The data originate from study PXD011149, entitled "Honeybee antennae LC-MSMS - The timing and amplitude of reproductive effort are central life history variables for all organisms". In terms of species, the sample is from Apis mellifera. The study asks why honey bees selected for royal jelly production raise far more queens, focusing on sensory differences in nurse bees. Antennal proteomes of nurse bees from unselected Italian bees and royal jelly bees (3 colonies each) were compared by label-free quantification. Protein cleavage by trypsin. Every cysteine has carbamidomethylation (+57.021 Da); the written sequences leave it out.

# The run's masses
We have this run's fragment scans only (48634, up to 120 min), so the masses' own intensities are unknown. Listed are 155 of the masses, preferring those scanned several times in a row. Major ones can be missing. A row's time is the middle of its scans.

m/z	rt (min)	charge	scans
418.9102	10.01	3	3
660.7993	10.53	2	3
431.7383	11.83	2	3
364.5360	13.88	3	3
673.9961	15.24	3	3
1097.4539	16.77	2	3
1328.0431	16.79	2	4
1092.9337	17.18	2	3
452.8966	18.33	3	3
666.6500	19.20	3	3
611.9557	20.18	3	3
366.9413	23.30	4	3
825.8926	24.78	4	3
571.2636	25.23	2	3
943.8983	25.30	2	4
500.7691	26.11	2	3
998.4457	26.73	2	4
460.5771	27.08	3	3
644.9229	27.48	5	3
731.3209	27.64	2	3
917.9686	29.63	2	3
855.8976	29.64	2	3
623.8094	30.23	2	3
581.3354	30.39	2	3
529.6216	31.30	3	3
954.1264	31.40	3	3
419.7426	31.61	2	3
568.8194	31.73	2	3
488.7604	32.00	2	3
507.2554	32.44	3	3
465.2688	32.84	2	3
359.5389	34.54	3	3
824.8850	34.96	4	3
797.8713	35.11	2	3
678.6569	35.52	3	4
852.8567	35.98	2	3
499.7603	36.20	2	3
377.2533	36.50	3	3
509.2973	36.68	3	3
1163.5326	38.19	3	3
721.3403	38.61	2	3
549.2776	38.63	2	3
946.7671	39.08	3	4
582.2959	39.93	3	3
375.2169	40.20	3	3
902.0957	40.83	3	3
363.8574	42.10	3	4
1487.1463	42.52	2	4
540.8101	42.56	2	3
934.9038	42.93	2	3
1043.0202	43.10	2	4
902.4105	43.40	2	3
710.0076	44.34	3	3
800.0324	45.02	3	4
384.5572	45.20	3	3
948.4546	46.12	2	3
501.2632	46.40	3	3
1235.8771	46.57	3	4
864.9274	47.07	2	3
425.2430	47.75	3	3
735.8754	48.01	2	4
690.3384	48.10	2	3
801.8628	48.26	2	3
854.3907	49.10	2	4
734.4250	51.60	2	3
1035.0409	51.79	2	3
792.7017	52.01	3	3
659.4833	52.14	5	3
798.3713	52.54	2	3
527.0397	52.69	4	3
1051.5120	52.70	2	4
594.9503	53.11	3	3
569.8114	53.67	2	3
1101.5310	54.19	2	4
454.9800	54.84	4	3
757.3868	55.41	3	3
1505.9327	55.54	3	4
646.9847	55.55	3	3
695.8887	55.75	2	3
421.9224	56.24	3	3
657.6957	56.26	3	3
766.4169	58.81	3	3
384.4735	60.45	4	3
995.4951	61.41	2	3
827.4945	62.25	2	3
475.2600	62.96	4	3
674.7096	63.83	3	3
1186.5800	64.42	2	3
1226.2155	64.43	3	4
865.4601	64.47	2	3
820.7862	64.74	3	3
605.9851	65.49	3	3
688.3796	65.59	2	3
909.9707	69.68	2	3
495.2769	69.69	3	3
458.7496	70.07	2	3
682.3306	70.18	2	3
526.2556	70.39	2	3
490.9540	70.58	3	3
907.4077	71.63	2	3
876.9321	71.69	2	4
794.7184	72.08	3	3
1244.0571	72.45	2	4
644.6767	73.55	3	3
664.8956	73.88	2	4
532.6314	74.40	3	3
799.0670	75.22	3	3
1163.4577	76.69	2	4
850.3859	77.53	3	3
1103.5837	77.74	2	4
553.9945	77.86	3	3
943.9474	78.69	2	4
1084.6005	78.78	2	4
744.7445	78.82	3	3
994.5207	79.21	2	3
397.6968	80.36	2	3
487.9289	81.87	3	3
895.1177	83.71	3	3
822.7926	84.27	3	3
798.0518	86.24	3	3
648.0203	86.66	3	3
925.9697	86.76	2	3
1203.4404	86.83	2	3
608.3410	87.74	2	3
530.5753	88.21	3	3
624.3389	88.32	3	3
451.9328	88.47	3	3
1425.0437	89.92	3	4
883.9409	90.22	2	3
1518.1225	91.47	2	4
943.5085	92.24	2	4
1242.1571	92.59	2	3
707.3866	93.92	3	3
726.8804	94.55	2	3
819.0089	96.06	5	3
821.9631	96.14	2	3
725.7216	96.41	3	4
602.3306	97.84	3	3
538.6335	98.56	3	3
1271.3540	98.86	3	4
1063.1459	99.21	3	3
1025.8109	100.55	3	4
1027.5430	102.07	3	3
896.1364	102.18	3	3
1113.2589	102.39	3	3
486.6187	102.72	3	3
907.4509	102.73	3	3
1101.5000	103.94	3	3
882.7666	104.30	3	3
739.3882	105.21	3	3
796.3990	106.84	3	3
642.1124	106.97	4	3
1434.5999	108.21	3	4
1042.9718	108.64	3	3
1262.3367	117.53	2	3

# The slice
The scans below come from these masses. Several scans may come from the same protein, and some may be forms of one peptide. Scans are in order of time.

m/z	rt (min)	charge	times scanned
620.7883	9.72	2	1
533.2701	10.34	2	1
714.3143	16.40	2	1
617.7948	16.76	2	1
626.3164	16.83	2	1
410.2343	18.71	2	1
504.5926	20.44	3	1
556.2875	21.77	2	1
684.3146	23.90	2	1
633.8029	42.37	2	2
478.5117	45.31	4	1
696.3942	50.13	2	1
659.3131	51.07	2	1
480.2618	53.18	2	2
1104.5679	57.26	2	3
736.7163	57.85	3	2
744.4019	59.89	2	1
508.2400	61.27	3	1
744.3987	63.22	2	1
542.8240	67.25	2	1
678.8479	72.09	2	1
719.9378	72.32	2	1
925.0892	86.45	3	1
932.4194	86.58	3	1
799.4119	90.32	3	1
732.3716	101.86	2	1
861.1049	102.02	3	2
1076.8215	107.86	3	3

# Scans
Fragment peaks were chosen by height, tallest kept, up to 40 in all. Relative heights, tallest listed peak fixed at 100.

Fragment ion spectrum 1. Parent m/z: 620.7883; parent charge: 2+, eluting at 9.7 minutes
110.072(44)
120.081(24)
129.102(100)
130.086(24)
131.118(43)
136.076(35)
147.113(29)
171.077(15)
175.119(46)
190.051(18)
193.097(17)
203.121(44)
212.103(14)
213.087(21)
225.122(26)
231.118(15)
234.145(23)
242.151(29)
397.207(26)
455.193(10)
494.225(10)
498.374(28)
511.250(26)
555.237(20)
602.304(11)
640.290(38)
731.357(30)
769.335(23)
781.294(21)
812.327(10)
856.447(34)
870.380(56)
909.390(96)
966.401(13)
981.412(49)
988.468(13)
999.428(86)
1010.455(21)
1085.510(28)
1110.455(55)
Peak assignments: 129.102 is y1-H2O; 130.086 is y1-NH3; 136.076 is immonium Y; 147.113 is y1; 225.122 is b2-NH3; 234.145 is y2; 242.151 is b2; 397.207 is y3; 494.225 is y4-NH3; 511.250 is y4; 555.237 is y9-H2O++; 640.290 is y5; 769.335 is y6; 870.380 is y7; 981.412 is y8-H2O; 999.428 is y8; 1110.455 is y9-NH3
Top candidate: IQETEENYSK
Confidence: firm, 99%

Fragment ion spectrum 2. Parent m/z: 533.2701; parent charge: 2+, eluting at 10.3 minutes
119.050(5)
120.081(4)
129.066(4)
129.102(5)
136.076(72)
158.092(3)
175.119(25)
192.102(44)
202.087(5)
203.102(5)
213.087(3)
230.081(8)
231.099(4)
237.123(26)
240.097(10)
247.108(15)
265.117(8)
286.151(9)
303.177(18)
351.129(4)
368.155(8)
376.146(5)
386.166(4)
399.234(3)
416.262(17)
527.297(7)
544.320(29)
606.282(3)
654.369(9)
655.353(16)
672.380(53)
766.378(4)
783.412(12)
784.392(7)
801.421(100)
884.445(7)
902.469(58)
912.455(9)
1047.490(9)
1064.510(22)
Peak assignments: 136.076 is immonium Y; 158.092 is y1-NH3; 175.119 is y1; 203.102 is internal-TE-CO; 213.087 is internal-TE-H2O; 231.099 is internal-TE; 237.123 is a2; 247.108 is b2-H2O; 265.117 is b2; 286.151 is y2-NH3; 303.177 is y2; 368.155 is internal-EQQ-H2O; 376.146 is b3-H2O; 386.166 is internal-EQQ; 399.234 is y3-NH3; 416.262 is y3; 527.297 is y4-NH3; 544.320 is y4; 655.353 is y5-NH3; 672.380 is y5; 783.412 is y6-H2O; 784.392 is y6-NH3; 801.421 is y6; 902.469 is y7
Top candidate: YTEQQIQR
Confidence: firm, 99%

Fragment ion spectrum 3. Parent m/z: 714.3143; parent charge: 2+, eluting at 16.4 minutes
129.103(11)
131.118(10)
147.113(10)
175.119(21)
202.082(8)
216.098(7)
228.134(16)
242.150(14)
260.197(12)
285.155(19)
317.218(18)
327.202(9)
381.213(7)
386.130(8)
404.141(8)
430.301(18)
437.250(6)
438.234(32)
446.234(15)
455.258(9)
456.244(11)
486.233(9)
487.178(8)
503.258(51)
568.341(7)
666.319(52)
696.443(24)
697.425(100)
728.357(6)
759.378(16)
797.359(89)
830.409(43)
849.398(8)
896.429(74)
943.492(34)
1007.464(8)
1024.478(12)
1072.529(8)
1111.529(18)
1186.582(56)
Peak assignments: 175.119 is y1; 202.082 is internal-SN; 216.098 is internal-SQ; 228.134 is internal-QV; 386.130 is b4-H2O; 404.141 is b4; 446.234 is y4; 486.233 is y5-NH3; 503.258 is y5; 666.319 is y6; 797.359 is y7; 896.429 is y8; 1007.464 is y9-NH3; 1024.478 is y9; 1111.529 is y10
Top candidate: DSNSQVMYGPSSR
Confidence: firm, 99%

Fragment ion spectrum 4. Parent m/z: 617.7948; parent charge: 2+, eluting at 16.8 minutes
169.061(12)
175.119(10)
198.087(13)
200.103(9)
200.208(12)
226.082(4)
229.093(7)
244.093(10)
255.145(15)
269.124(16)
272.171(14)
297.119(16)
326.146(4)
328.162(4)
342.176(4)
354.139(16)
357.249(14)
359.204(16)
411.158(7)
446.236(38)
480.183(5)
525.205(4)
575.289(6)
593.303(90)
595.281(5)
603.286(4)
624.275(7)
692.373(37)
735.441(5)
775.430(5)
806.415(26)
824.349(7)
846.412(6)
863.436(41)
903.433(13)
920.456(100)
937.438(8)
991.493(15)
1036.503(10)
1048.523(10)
Peak assignments: 169.061 is b2-H2O; 175.119 is y1; 226.082 is b3-H2O; 229.093 is internal-GGN; 244.093 is b3; 255.145 is y2-NH3; 272.171 is y2; 297.119 is b4-H2O; 328.162 is internal-GGNV; 342.176 is y3-NH3; 354.139 is b5-H2O; 359.204 is y3; 411.158 is b6-H2O; 446.236 is y4; 525.205 is b7-H2O; 575.289 is y5-H2O; 593.303 is y5; 624.275 is b8-H2O; 692.373 is y6; 806.415 is y7; 846.412 is y8-NH3; 863.436 is y8; 903.433 is y9-NH3; 920.456 is y9; 991.493 is y10; 1048.523 is y11
Top candidate: EGGAGGNVFSSPR
Confidence: firm, 99%

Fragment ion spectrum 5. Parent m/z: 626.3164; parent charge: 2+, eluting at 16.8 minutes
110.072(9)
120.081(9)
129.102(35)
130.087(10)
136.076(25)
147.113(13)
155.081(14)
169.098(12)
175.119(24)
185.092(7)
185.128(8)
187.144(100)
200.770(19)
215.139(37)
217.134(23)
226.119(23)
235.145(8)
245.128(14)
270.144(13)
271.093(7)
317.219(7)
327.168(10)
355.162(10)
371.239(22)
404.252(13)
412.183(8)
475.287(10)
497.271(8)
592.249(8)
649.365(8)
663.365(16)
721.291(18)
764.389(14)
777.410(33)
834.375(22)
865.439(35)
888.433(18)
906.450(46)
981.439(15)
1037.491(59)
Peak assignments: 129.102 is y1-H2O; 130.087 is y1-NH3; 147.113 is y1; 187.144 is a2; 215.139 is b2; 317.219 is y3; 404.252 is y4; 475.287 is y5; 663.365 is y7; 777.410 is y8; 888.433 is y9-H2O; 906.450 is y9; 1037.491 is y10
Top candidate: TLMENSTASGIK
Confidence: firm, 99%
Another precursor seems to contribute: ATPFIECNGNK (2+), giving 270.144 is b3; 592.249 is y5; 721.291 is y6; 834.375 is y7; 981.439 is y8

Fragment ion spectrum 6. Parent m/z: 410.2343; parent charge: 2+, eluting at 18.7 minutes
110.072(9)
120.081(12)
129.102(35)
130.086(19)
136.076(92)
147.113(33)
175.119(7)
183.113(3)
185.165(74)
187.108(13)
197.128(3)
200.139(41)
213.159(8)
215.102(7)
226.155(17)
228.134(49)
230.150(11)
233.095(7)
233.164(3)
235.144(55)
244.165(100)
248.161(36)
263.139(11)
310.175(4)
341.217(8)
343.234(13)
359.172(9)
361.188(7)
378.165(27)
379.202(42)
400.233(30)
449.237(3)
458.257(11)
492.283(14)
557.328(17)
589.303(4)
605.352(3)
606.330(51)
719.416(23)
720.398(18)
Peak assignments: 129.102 is y1-H2O; 130.086 is y1-NH3; 136.076 is immonium Y; 147.113 is y1; 226.155 is y2-H2O; 235.144 is a2; 244.165 is y2; 263.139 is b2; 343.234 is y3; 378.165 is internal-YVD; 458.257 is y4; 557.328 is y5; 720.398 is y6
Top candidate: VYVDVPK
Confidence: firm, 99%
Another precursor seems to contribute: VINIMTK (2+), giving 213.159 is b2; 248.161 is y2; 379.202 is y3; 492.283 is y4; 606.330 is y5; 719.416 is y6

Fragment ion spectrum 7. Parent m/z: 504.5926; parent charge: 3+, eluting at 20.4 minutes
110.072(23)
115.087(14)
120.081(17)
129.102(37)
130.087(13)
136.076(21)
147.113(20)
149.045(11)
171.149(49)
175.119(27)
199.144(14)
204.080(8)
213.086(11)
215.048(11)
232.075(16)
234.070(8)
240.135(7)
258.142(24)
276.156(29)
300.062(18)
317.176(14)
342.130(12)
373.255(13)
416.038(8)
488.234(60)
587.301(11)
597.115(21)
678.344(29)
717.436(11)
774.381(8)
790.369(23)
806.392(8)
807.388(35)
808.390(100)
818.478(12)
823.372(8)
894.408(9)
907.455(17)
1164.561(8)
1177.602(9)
Peak assignments: 110.072 is immonium H; 129.102 is y1-H2O; 130.087 is y1-NH3; 136.076 is immonium Y; 147.113 is y1; 258.142 is y2-H2O; 276.156 is y2; 1164.561 is y10
Top candidate: LPHYGNRPSDVEK
Confidence: good, 90%

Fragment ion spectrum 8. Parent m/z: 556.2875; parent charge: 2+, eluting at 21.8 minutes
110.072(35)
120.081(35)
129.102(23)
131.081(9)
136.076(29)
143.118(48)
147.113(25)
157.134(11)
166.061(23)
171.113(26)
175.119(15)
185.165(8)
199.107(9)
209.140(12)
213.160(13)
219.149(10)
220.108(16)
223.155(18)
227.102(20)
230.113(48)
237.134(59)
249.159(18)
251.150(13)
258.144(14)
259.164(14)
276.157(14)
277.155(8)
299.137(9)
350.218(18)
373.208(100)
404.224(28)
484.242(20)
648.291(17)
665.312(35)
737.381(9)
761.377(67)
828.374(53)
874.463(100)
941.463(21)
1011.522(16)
Peak assignments: 129.102 is y1-H2O; 136.076 is immonium Y; 143.118 is a2; 147.113 is y1; 171.113 is b2; 258.144 is y2-H2O; 276.157 is y2; 373.208 is y3; 484.242 is y4-H2O; 648.291 is y5-NH3; 665.312 is y5; 828.374 is y6; 941.463 is y7
Top candidate: AVIYYEPEK
Confidence: firm, 99%

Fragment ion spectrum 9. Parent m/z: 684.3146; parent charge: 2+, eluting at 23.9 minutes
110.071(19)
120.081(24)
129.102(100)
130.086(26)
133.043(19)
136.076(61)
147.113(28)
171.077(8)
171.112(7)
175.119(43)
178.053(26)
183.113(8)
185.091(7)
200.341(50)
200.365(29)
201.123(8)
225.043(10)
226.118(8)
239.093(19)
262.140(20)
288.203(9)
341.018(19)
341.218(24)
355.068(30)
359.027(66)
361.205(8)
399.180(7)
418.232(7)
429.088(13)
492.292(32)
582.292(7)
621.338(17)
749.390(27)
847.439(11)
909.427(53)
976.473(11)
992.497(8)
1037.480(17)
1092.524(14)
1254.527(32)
Peak assignments: 120.081 is immonium F; 133.043 is immonium C(cam); 171.112 is b2; 175.119 is y1; 288.203 is y2; 492.292 is y4; 621.338 is y5; 749.390 is y6; 909.427 is y7; 1037.480 is y8; 1254.527 is y10
Top candidate: IGCQCQEGFLR
Confidence: firm, 99%

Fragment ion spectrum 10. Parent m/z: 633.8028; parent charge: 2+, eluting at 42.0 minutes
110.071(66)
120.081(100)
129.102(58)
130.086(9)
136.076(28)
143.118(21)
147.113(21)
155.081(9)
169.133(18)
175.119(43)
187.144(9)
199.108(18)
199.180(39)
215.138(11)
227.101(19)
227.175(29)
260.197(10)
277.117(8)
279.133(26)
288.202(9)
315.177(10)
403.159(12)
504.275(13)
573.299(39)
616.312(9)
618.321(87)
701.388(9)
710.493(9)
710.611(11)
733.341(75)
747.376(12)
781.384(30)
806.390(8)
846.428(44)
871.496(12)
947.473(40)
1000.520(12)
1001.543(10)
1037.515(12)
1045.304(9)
Peak assignments: 120.081 is immonium F; 175.119 is y1; 288.202 is y2; 403.159 is b4-H2O; 504.275 is y4; 733.341 is y6; 846.428 is y7; 947.473 is y8
Top candidate: DGFTINDSELR
Confidence: firm, 98%

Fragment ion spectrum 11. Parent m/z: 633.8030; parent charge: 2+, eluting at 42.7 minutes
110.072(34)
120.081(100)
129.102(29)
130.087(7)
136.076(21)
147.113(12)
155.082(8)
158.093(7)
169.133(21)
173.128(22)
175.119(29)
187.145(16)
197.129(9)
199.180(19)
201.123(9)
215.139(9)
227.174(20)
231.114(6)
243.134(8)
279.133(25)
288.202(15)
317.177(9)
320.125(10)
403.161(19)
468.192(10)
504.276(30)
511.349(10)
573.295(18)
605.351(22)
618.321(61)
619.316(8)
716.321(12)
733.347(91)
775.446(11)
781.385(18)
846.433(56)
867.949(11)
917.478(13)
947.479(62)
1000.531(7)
Same precursor as scan 10. Shared peaks include scan 10's y1, y2, y4, y6, y7 and y8.
Peak assignments: 120.081 is immonium F; 158.093 is y1-NH3; 175.119 is y1; 187.145 is internal-TI-CO; 197.129 is internal-TI-H2O; 215.139 is internal-TI; 243.134 is internal-EL; 288.202 is y2; 320.125 is b3; 403.161 is b4-H2O; 504.276 is y4; 716.321 is y6-NH3; 733.347 is y6; 846.433 is y7; 947.479 is y8
Top candidate: DGFTINDSELR
Confidence: firm, 99%

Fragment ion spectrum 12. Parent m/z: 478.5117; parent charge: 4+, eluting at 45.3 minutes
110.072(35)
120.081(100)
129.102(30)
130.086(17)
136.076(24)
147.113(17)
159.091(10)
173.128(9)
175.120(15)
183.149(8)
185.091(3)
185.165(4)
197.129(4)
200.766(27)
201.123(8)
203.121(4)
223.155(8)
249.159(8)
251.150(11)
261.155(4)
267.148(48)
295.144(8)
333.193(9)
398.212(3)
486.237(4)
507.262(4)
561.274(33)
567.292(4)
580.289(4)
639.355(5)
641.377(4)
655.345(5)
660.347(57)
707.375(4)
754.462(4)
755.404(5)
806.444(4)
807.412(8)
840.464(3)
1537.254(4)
Peak assignments: 110.072 is immonium H; 129.102 is y1-H2O; 130.086 is y1-NH3; 147.113 is y1; 223.155 is a2; 251.150 is b2; 261.155 is y2; 398.212 is y3; 486.237 is b9-H2O++; 580.289 is b11++; 639.355 is y5; 806.444 is y7-NH3
Top candidate: HLLASQDHSVALLQHNK
Confidence: good, 90%

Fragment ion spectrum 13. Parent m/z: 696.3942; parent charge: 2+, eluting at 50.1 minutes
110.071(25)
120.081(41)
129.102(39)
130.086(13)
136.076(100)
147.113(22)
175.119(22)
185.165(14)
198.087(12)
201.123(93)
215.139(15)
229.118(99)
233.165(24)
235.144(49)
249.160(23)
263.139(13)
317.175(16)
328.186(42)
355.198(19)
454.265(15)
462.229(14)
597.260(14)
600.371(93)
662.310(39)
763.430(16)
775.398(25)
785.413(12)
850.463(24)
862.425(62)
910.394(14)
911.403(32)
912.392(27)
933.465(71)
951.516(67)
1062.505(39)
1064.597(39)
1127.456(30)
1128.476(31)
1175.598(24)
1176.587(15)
Peak assignments: 129.102 is y1-H2O; 130.086 is y1-NH3; 136.076 is immonium Y; 147.113 is y1; 201.123 is a2; 215.139 is internal-IT; 229.118 is b2; 328.186 is b3; 355.198 is internal-PGTV; 454.265 is internal-PGTVV; 600.371 is y6; 763.430 is y7; 850.463 is y8; 951.516 is y9; 1064.597 is y10
Top candidate: DLVITSYPGTVVK
Confidence: firm, 99%

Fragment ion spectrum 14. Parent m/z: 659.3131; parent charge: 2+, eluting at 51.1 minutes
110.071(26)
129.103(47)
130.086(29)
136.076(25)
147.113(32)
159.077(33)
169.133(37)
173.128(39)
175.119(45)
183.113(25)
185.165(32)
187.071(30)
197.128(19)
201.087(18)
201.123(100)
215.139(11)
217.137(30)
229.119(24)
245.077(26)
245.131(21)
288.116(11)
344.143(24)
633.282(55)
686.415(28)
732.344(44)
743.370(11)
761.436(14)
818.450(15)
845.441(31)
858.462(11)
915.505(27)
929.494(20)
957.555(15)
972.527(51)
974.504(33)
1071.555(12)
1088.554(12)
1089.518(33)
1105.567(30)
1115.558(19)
Peak assignments: 175.119 is y1; 201.123 is a2; 229.119 is b2; 344.143 is b3; 633.282 is y5; 732.344 is y6; 845.441 is y7; 1089.518 is y9
Top candidate: DLDELVAEEER
Confidence: firm, 99%

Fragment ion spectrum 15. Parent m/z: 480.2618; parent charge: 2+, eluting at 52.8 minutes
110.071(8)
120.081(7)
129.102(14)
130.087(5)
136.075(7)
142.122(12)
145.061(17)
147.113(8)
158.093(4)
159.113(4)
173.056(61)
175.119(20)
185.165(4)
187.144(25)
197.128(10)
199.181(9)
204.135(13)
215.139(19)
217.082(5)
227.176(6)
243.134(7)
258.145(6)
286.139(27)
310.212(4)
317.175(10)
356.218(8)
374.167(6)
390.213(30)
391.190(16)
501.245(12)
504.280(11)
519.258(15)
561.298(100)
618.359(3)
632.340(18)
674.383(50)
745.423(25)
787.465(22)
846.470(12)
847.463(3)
Peak assignments: 158.093 is y1-NH3; 175.119 is y1; 258.145 is a3; 286.139 is b3; 561.298 is y5; 674.383 is y6
Top candidate: AVDISIEGR
Confidence: good, 90%
Another precursor seems to contribute: ITLIEWGK (2+), giving 147.113 is y1; 204.135 is y2; 215.139 is b2; 390.213 is y3; 519.258 is y4; 632.340 is y5; 745.423 is y6; 846.470 is y7

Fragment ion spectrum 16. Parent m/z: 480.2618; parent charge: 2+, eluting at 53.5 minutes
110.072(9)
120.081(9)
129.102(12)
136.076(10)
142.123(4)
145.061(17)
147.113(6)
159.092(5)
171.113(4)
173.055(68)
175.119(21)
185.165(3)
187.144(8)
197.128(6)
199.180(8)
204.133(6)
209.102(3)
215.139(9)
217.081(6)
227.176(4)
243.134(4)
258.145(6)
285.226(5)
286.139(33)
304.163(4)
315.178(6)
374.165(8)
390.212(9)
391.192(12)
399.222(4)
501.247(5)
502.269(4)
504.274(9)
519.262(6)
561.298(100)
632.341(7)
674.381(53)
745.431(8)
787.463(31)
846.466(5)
Same precursor as scan 15. Recurring here: that scan's b3, y1, y5 and y6.
Peak assignments: 171.113 is b2; 175.119 is y1; 215.139 is internal-IE-CO; 243.134 is internal-IE; 258.145 is a3; 286.139 is b3; 399.222 is b4; 561.298 is y5; 674.381 is y6
Top candidate: AVDISIEGR
Confidence: good, 90%

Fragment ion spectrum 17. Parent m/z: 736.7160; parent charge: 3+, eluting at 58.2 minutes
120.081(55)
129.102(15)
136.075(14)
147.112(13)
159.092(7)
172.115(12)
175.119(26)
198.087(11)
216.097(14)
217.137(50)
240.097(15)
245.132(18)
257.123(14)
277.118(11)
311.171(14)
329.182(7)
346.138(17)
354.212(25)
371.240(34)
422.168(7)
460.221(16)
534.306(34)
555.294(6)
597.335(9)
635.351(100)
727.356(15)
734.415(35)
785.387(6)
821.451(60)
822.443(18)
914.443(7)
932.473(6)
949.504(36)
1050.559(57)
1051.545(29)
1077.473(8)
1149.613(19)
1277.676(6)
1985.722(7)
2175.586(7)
Peak assignments: 136.075 is immonium Y; 175.119 is y1; 198.087 is internal-NT-H2O; 216.097 is internal-NT; 217.137 is a2; 245.132 is b2; 257.123 is internal-QQ; 311.171 is internal-INT-H2O; 329.182 is internal-INT; 354.212 is y3-NH3; 371.240 is y3; 460.221 is b4; 534.306 is y4; 555.294 is b5-H2O; 635.351 is y5; 734.415 is y6; 785.387 is b7-H2O; 821.451 is y7; 932.473 is y8-NH3; 949.504 is y8; 1050.559 is y9; 1149.613 is y10; 1277.676 is y11
Top candidate: MINTLTEQQVTQSVTYPVR
Confidence: firm, 99%

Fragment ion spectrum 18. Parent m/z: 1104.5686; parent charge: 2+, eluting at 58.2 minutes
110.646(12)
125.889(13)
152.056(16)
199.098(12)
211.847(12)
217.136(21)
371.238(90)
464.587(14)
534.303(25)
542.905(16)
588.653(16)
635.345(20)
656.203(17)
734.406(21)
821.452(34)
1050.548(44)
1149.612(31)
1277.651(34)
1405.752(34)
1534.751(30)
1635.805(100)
The same neutral mass as scan 17, in a different charge state and at about the same time. The peaks in common include scan 17's y3, y4, y5, y6, y7, y9, y10 and y11.
Peak assignments: 217.136 is a2; 371.238 is y3; 534.303 is y4; 635.345 is y5; 734.406 is y6; 821.452 is y7; 1050.548 is y9; 1149.612 is y10; 1277.651 is y11; 1405.752 is y12; 1534.751 is y13; 1635.805 is y14
Top candidate: MINTLTEQQVTQSVTYPVR
Confidence: firm, 99%

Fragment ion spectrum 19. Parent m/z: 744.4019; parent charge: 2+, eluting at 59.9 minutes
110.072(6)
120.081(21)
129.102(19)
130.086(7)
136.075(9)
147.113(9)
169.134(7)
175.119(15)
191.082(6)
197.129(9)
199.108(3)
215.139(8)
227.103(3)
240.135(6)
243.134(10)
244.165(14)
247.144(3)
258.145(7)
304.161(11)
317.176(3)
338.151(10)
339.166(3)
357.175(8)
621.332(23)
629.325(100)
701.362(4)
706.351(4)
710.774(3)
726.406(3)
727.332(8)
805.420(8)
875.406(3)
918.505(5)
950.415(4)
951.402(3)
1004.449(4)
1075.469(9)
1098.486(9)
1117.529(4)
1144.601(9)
Peak assignments: 120.081 is immonium F; 129.102 is y1-H2O; 130.086 is y1-NH3; 147.113 is y1; 247.144 is b2; 621.332 is y11++; 706.351 is y6; 805.420 is y7; 918.505 is y8; 1144.601 is y10
Top candidate: VFPPEIVTQLGCK
Confidence: firm, 99%

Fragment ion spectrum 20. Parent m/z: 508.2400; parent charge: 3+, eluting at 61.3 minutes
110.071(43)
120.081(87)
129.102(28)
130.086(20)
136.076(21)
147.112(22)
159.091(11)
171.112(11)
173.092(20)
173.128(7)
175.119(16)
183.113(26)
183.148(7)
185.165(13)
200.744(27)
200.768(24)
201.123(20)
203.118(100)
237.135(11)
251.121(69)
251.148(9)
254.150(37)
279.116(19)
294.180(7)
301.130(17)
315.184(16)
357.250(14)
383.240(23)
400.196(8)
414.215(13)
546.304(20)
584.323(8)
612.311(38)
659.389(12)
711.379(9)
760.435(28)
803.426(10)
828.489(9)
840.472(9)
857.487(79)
Peak assignments: no assignments
Top candidate: no confident match

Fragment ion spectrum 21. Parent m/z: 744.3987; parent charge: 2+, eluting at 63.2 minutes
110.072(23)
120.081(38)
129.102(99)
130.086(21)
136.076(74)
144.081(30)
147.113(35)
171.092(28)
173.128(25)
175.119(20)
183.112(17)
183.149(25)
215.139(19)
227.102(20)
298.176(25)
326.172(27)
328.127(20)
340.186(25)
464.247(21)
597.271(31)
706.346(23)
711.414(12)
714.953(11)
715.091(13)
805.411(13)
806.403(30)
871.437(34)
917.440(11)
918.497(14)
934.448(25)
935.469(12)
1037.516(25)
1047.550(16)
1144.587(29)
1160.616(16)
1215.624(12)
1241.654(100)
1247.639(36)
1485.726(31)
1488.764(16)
The same precursor as scan 19, but 3 min later. Shared peaks include that scan's y1, y6, y7, y8 and y10.
Peak assignments: 120.081 is immonium F; 129.102 is y1-H2O; 130.086 is y1-NH3; 147.113 is y1; 340.186 is internal-PEI; 706.346 is y6; 805.411 is y7; 918.497 is y8; 1047.550 is y9; 1144.587 is y10; 1241.654 is y11
Top candidate: VFPPEIVTQLGCK
Confidence: firm, 99%

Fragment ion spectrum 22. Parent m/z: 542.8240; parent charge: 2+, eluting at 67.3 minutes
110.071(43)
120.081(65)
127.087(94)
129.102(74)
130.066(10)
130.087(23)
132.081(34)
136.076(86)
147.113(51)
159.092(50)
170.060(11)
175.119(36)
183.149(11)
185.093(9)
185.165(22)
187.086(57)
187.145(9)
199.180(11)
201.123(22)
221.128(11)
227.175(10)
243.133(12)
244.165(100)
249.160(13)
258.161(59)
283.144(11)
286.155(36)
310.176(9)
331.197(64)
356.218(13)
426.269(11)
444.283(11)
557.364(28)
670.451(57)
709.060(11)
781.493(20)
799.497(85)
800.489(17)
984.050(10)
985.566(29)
Peak assignments: 129.102 is y1-H2O; 130.087 is y1-NH3; 147.113 is y1; 159.092 is immonium W; 185.093 is internal-SP; 199.180 is internal-LL-CO; 201.123 is internal-LS; 227.175 is internal-LL; 243.133 is internal-EL; 244.165 is y2; 258.161 is a2; 286.155 is b2; 331.197 is y3; 356.218 is internal-ELL; 426.269 is y4-H2O; 444.283 is y4; 557.364 is y5; 670.451 is y6; 781.493 is y7-H2O; 799.497 is y7; 985.566 is y8
Top candidate: VWELLLSPK
Confidence: firm, 99%

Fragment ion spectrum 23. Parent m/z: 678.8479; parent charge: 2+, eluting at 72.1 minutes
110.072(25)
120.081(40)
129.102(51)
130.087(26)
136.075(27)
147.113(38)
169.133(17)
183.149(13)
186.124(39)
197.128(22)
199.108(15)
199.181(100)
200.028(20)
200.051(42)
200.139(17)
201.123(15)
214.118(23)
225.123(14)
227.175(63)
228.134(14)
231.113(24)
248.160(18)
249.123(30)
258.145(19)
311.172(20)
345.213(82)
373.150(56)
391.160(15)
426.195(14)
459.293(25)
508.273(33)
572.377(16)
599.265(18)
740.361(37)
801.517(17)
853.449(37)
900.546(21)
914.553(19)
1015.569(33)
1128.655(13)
Peak assignments: 120.081 is immonium F; 129.102 is y1-H2O; 130.087 is y1-NH3; 136.075 is immonium Y; 147.113 is y1; 248.160 is y2; 249.123 is a2; 345.213 is y3; 373.150 is b3-H2O; 391.160 is b3; 508.273 is y4; 740.361 is y6; 853.449 is y7
Top candidate: EFNLLTMYPTK
Confidence: firm, 99%

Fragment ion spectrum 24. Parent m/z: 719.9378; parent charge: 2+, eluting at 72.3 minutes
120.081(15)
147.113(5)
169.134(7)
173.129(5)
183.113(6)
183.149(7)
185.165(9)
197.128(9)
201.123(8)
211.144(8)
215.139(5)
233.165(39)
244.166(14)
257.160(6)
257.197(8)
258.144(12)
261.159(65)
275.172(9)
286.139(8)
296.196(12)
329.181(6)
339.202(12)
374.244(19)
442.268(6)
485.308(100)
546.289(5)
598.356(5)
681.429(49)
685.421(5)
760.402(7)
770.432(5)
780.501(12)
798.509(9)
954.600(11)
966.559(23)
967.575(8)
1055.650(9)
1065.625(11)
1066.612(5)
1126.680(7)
Peak assignments: 120.081 is immonium F; 147.113 is y1; 169.134 is internal-VP-CO; 183.149 is internal-PI-CO; 197.128 is internal-VP; 211.144 is internal-PI; 233.165 is a2; 257.160 is y2-H2O; 258.144 is y2-NH3; 261.159 is b2; 275.172 is y2; 286.139 is internal-VGE; 296.196 is internal-VPV; 339.202 is internal-PIQ; 374.244 is b3; 485.308 is y4; 681.429 is y6; 780.501 is y7; 966.559 is y9; 1065.625 is y10
Top candidate: IFLVGEVPVPIQK
Confidence: firm, 99%
Another precursor seems to contribute: VTIATGVITNILPK (2+), giving 201.123 is b2; 244.166 is y2; 685.421 is y6; 798.509 is y7; 954.600 is y9; 1055.650 is y10; 1126.680 is y11

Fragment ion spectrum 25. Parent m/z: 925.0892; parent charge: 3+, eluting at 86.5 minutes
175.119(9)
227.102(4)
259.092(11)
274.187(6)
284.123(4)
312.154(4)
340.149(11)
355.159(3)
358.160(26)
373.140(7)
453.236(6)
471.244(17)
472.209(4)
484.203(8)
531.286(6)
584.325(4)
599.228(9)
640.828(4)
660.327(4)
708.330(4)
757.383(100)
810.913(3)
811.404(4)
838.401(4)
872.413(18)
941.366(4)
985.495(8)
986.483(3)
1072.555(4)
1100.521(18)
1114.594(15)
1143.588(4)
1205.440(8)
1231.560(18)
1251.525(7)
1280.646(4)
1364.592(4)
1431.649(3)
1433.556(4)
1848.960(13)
Peak assignments: 175.119 is y1; 227.102 is internal-PE; 259.092 is b2; 274.187 is y2; 284.123 is internal-PEG; 340.149 is b3-H2O; 355.159 is internal-PEQ; 358.160 is b3; 453.236 is b4-H2O; 471.244 is b4; 484.203 is internal-PEQE; 531.286 is y4; 584.325 is b5; 599.228 is internal-PEGAED; 660.327 is y5; 757.383 is y6; 872.413 is y7; 985.495 is y8; 1100.521 is y9; 1231.560 is y10
Top candidate: EEVIIPEGAEDCSLMDLDPEQEVR
Confidence: firm, 99%

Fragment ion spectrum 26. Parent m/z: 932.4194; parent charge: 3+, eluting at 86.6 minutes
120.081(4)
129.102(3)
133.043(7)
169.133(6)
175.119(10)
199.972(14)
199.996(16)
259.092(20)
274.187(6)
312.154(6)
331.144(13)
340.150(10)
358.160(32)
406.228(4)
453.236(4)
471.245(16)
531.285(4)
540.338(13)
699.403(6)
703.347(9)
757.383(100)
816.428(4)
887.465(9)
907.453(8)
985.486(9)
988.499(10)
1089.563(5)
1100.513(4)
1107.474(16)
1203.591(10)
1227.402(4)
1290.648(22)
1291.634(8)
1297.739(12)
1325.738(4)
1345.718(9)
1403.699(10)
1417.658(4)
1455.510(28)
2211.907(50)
Peak assignments: 133.043 is immonium C(cam); 175.119 is y1; 259.092 is b2; 274.187 is y2; 340.150 is b3-H2O; 358.160 is b3; 453.236 is b4-H2O; 471.245 is b4; 531.285 is y4; 757.383 is y6; 985.486 is y8; 1100.513 is y9; 2211.907 is y19
Top candidate: EEVIIPEGAEDCSLMDLDPEQEVR with a sodium ion in place of a proton (+21.982 Da) (unlocalised)
Confidence: tentative, 40%

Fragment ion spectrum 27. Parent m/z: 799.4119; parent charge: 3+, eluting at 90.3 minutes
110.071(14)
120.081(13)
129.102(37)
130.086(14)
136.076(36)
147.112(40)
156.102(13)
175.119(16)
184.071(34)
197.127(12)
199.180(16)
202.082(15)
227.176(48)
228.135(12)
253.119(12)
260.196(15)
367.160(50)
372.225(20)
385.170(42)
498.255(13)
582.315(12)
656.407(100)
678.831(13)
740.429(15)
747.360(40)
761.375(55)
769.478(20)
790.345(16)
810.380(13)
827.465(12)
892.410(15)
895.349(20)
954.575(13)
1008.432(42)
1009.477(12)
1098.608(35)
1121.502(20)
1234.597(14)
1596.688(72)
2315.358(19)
Peak assignments: 110.071 is immonium H; 129.102 is y1-H2O; 130.086 is y1-NH3; 136.076 is immonium Y; 147.112 is y1; 197.127 is a2; 372.225 is y4; 740.429 is y8; 827.465 is y9; 895.349 is b7; 1008.432 is b8; 1121.502 is b9; 1234.597 is b10
Top candidate: (-17.03)-QLCQMHNIIITAYSPLASPGAK
Confidence: good, 90%

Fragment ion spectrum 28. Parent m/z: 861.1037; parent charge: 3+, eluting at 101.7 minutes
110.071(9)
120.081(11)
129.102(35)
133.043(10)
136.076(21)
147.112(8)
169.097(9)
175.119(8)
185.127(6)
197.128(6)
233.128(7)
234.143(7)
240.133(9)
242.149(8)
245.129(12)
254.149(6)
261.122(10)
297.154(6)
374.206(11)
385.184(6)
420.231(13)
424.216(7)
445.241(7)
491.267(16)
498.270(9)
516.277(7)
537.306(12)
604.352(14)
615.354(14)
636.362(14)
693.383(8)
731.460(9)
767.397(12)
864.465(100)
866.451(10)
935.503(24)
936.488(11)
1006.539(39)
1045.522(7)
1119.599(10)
Peak assignments: 120.081 is immonium F; 129.102 is y1-H2O; 133.043 is immonium C(cam); 136.076 is immonium Y; 147.112 is y1; 169.097 is b2-H2O; 185.127 is internal-LA; 233.128 is internal-PY-CO; 240.133 is b3-H2O; 245.129 is internal-PF; 261.122 is internal-PY; 374.206 is internal-PYL; 420.231 is y3; 424.216 is y7-NH3++; 491.267 is y4; 604.352 is y5; 615.354 is b6; 767.397 is y6; 864.465 is y7; 935.503 is y8; 1006.539 is y9
Top candidate: VSAPFITQETECVLAAPYLACLK
Confidence: good, 90%

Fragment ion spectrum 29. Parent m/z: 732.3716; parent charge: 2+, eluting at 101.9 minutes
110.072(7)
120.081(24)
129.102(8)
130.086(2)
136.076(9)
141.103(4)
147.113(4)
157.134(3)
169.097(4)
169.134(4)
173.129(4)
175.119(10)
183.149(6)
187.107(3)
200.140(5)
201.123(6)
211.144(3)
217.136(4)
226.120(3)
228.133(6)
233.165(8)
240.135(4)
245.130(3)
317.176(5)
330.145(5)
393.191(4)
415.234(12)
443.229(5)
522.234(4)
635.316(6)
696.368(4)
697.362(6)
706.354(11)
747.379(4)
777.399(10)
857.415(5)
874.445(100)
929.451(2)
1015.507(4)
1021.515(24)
Peak assignments: 120.081 is immonium F; 141.103 is internal-PA-CO; 169.097 is internal-PA; 175.119 is y1; 240.135 is internal-PAA; 245.130 is internal-FP; 330.145 is b3; 393.191 is y3; 415.234 is a4; 443.229 is b4; 522.234 is y4; 635.316 is y5; 706.354 is y6; 777.399 is y7; 857.415 is y8-NH3; 874.445 is y8; 1021.515 is y9
Top candidate: (-17.03)-QAFIFPAAIESMR
Confidence: firm, 99%

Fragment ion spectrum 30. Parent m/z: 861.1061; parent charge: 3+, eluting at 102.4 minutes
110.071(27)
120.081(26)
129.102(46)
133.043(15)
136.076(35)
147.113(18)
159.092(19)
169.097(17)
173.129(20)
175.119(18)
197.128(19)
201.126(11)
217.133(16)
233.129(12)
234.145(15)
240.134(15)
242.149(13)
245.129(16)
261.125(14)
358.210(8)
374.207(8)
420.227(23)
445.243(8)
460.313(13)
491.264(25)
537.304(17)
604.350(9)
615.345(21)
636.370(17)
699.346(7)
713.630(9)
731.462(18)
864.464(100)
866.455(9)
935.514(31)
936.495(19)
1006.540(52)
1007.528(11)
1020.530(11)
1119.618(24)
Same precursor as scan 28. Recurring here: that scan's b6, y1, y3, y4, y5, y7, y8 and y9.
Peak assignments: 120.081 is immonium F; 129.102 is y1-H2O; 133.043 is immonium C(cam); 136.076 is immonium Y; 147.113 is y1; 169.097 is b2-H2O; 217.133 is internal-PF-CO; 233.129 is internal-PY-CO; 240.134 is b3-H2O; 245.129 is internal-PF; 261.125 is internal-PY; 358.210 is internal-PFI; 374.207 is internal-PYL; 420.227 is y3; 445.243 is internal-APYL; 491.264 is y4; 604.350 is y5; 615.345 is b6; 864.464 is y7; 935.514 is y8; 1006.540 is y9; 1119.618 is y10
Top candidate: VSAPFITQETECVLAAPYLACLK
Confidence: good, 90%

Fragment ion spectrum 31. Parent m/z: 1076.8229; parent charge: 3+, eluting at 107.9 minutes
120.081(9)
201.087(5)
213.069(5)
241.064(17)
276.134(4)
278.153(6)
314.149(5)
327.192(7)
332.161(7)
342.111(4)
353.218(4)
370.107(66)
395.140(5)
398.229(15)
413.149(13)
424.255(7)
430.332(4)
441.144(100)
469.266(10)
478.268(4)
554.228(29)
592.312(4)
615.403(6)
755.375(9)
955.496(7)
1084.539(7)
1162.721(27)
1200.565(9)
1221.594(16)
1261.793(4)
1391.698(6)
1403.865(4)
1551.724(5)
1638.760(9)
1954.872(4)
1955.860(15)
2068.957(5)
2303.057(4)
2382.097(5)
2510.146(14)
Peak assignments: no assignments
Top candidate: none found

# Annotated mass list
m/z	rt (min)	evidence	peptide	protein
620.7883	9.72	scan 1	IQETEENYSK	leucine--tRNA ligase (A0A7M7TFB6)
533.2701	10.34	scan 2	YTEQQIQR	Protein FAM151B isoform X1 (A0A7M7L1B9)
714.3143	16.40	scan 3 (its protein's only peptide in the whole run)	DSNSQVMYGPSSR	sphingosine kinase (A0A7M7R728) (rests on one peptide)
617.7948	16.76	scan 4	EGGAGGNVFSSPR	DnaJ homolog subfamily A member 1 (A0A7M7IFI5)
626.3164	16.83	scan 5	TLMENSTASGIK	Protein FAM151B isoform X1 (A0A7M7L1B9)
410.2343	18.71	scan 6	VYVDVPK	Protein FAM151B isoform X1 (A0A7M7L1B9)
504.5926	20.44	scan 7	LPHYGNRPSDVEK	Alcohol dehydrogenase [NADP(+)] isoform X1 (A0A7M7L2P2)
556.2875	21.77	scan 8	AVIYYEPEK	leucine--tRNA ligase (A0A7M7TFB6)
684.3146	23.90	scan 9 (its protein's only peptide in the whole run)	IGCQCQEGFLR	Chymotrypsin inhibitor (P56682) (rests on one peptide)
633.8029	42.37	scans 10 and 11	DGFTINDSELR	NSFL1 cofactor p47 isoform X1 (A0A7M7GSJ8)
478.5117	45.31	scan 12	HLLASQDHSVALLQHNK	ER membrane protein complex subunit 1 (A0A7M7LMY1)
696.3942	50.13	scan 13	DLVITSYPGTVVK	DnaJ homolog subfamily A member 1 (A0A7M7IFI5)
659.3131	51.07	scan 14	DLDELVAEEER	Eukaryotic translation initiation factor 2 subunit 2 (A0A7M7MS00)
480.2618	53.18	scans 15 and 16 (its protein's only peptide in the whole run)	AVDISIEGR	IWS1-like protein isoform X1 (A0A7M7R908) (rests on one peptide)
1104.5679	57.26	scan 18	MINTLTEQQVTQSVTYPVR	Protein FAM151B isoform X1 (A0A7M7L1B9)
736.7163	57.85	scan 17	MINTLTEQQVTQSVTYPVR	Protein FAM151B isoform X1 (A0A7M7L1B9)
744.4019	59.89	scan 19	VFPPEIVTQLGCK	Vesicle-fusing ATPase (A0A7M7H034)
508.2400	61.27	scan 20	unassigned	-
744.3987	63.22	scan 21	VFPPEIVTQLGCK	Vesicle-fusing ATPase (A0A7M7H034)
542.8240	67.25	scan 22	VWELLLSPK	ER membrane protein complex subunit 1 (A0A7M7LMY1)
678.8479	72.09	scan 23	EFNLLTMYPTK	NSFL1 cofactor p47 isoform X1 (A0A7M7GSJ8)
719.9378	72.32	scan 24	IFLVGEVPVPIQK	ER membrane protein complex subunit 1 (A0A7M7LMY1)
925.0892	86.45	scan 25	EEVIIPEGAEDCSLMDLDPEQEVR	DnaJ homolog subfamily A member 1 (A0A7M7IFI5)
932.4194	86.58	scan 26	EEVIIPEGAEDCSLMDLDPEQEVR, carrying a sodium ion in place of a proton (+21.982 Da) at an undetermined site (only a guess)	DnaJ homolog subfamily A member 1 (A0A7M7IFI5), if the peptide is right
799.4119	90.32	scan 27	(-17.03)-QLCQMHNIIITAYSPLASPGAK	Alcohol dehydrogenase [NADP(+)] isoform X1 (A0A7M7L2P2)
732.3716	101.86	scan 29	(-17.03)-QAFIFPAAIESMR	ER membrane protein complex subunit 1 (A0A7M7LMY1)
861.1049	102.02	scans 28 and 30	VSAPFITQETECVLAAPYLACLK	ER membrane protein complex subunit 1 (A0A7M7LMY1)
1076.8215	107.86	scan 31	unassigned	-

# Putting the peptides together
- Scans 1 and 8: 2 peptides of leucine--tRNA ligase (LOC412282, A0A7M7TFB6). These scans cover residues 502-510 and 803-812 of its 1181 residues.
- Scans 2, 5, 6, 17 and 18: 4 peptides of Protein FAM151B isoform X1 (LOC725548, A0A7M7L1B9). These scans cover residues 200-226, 239-250 and 281-287 of its 323 residues.
- Scans 4, 13 and 25: 3 peptides of DnaJ homolog subfamily A member 1 (724368, A0A7M7IFI5). These scans cover residues 74-86, 289-301 and 353-376 of its 399 residues. Scan 26 may belong here too.
- Scans 7 and 27: 2 peptides of Alcohol dehydrogenase [NADP(+)] isoform X1 (LOC551927, A0A7M7L2P2). These scans cover residues 128-140 and 248-269 of its 379 residues.
- Scans 10, 11 and 23: 2 peptides of NSFL1 cofactor p47 isoform X1 (409547, A0A7M7GSJ8). These scans cover residues 202-212 and 352-362 of its 385 residues.
- Scans 12, 22, 24, 28, 29 and 30: 5 peptides of ER membrane protein complex subunit 1 (LOC552077, A0A7M7LMY1). These scans cover residues 217-239, 300-312, 387-403, 661-669 and 801-813 of its 956 residues.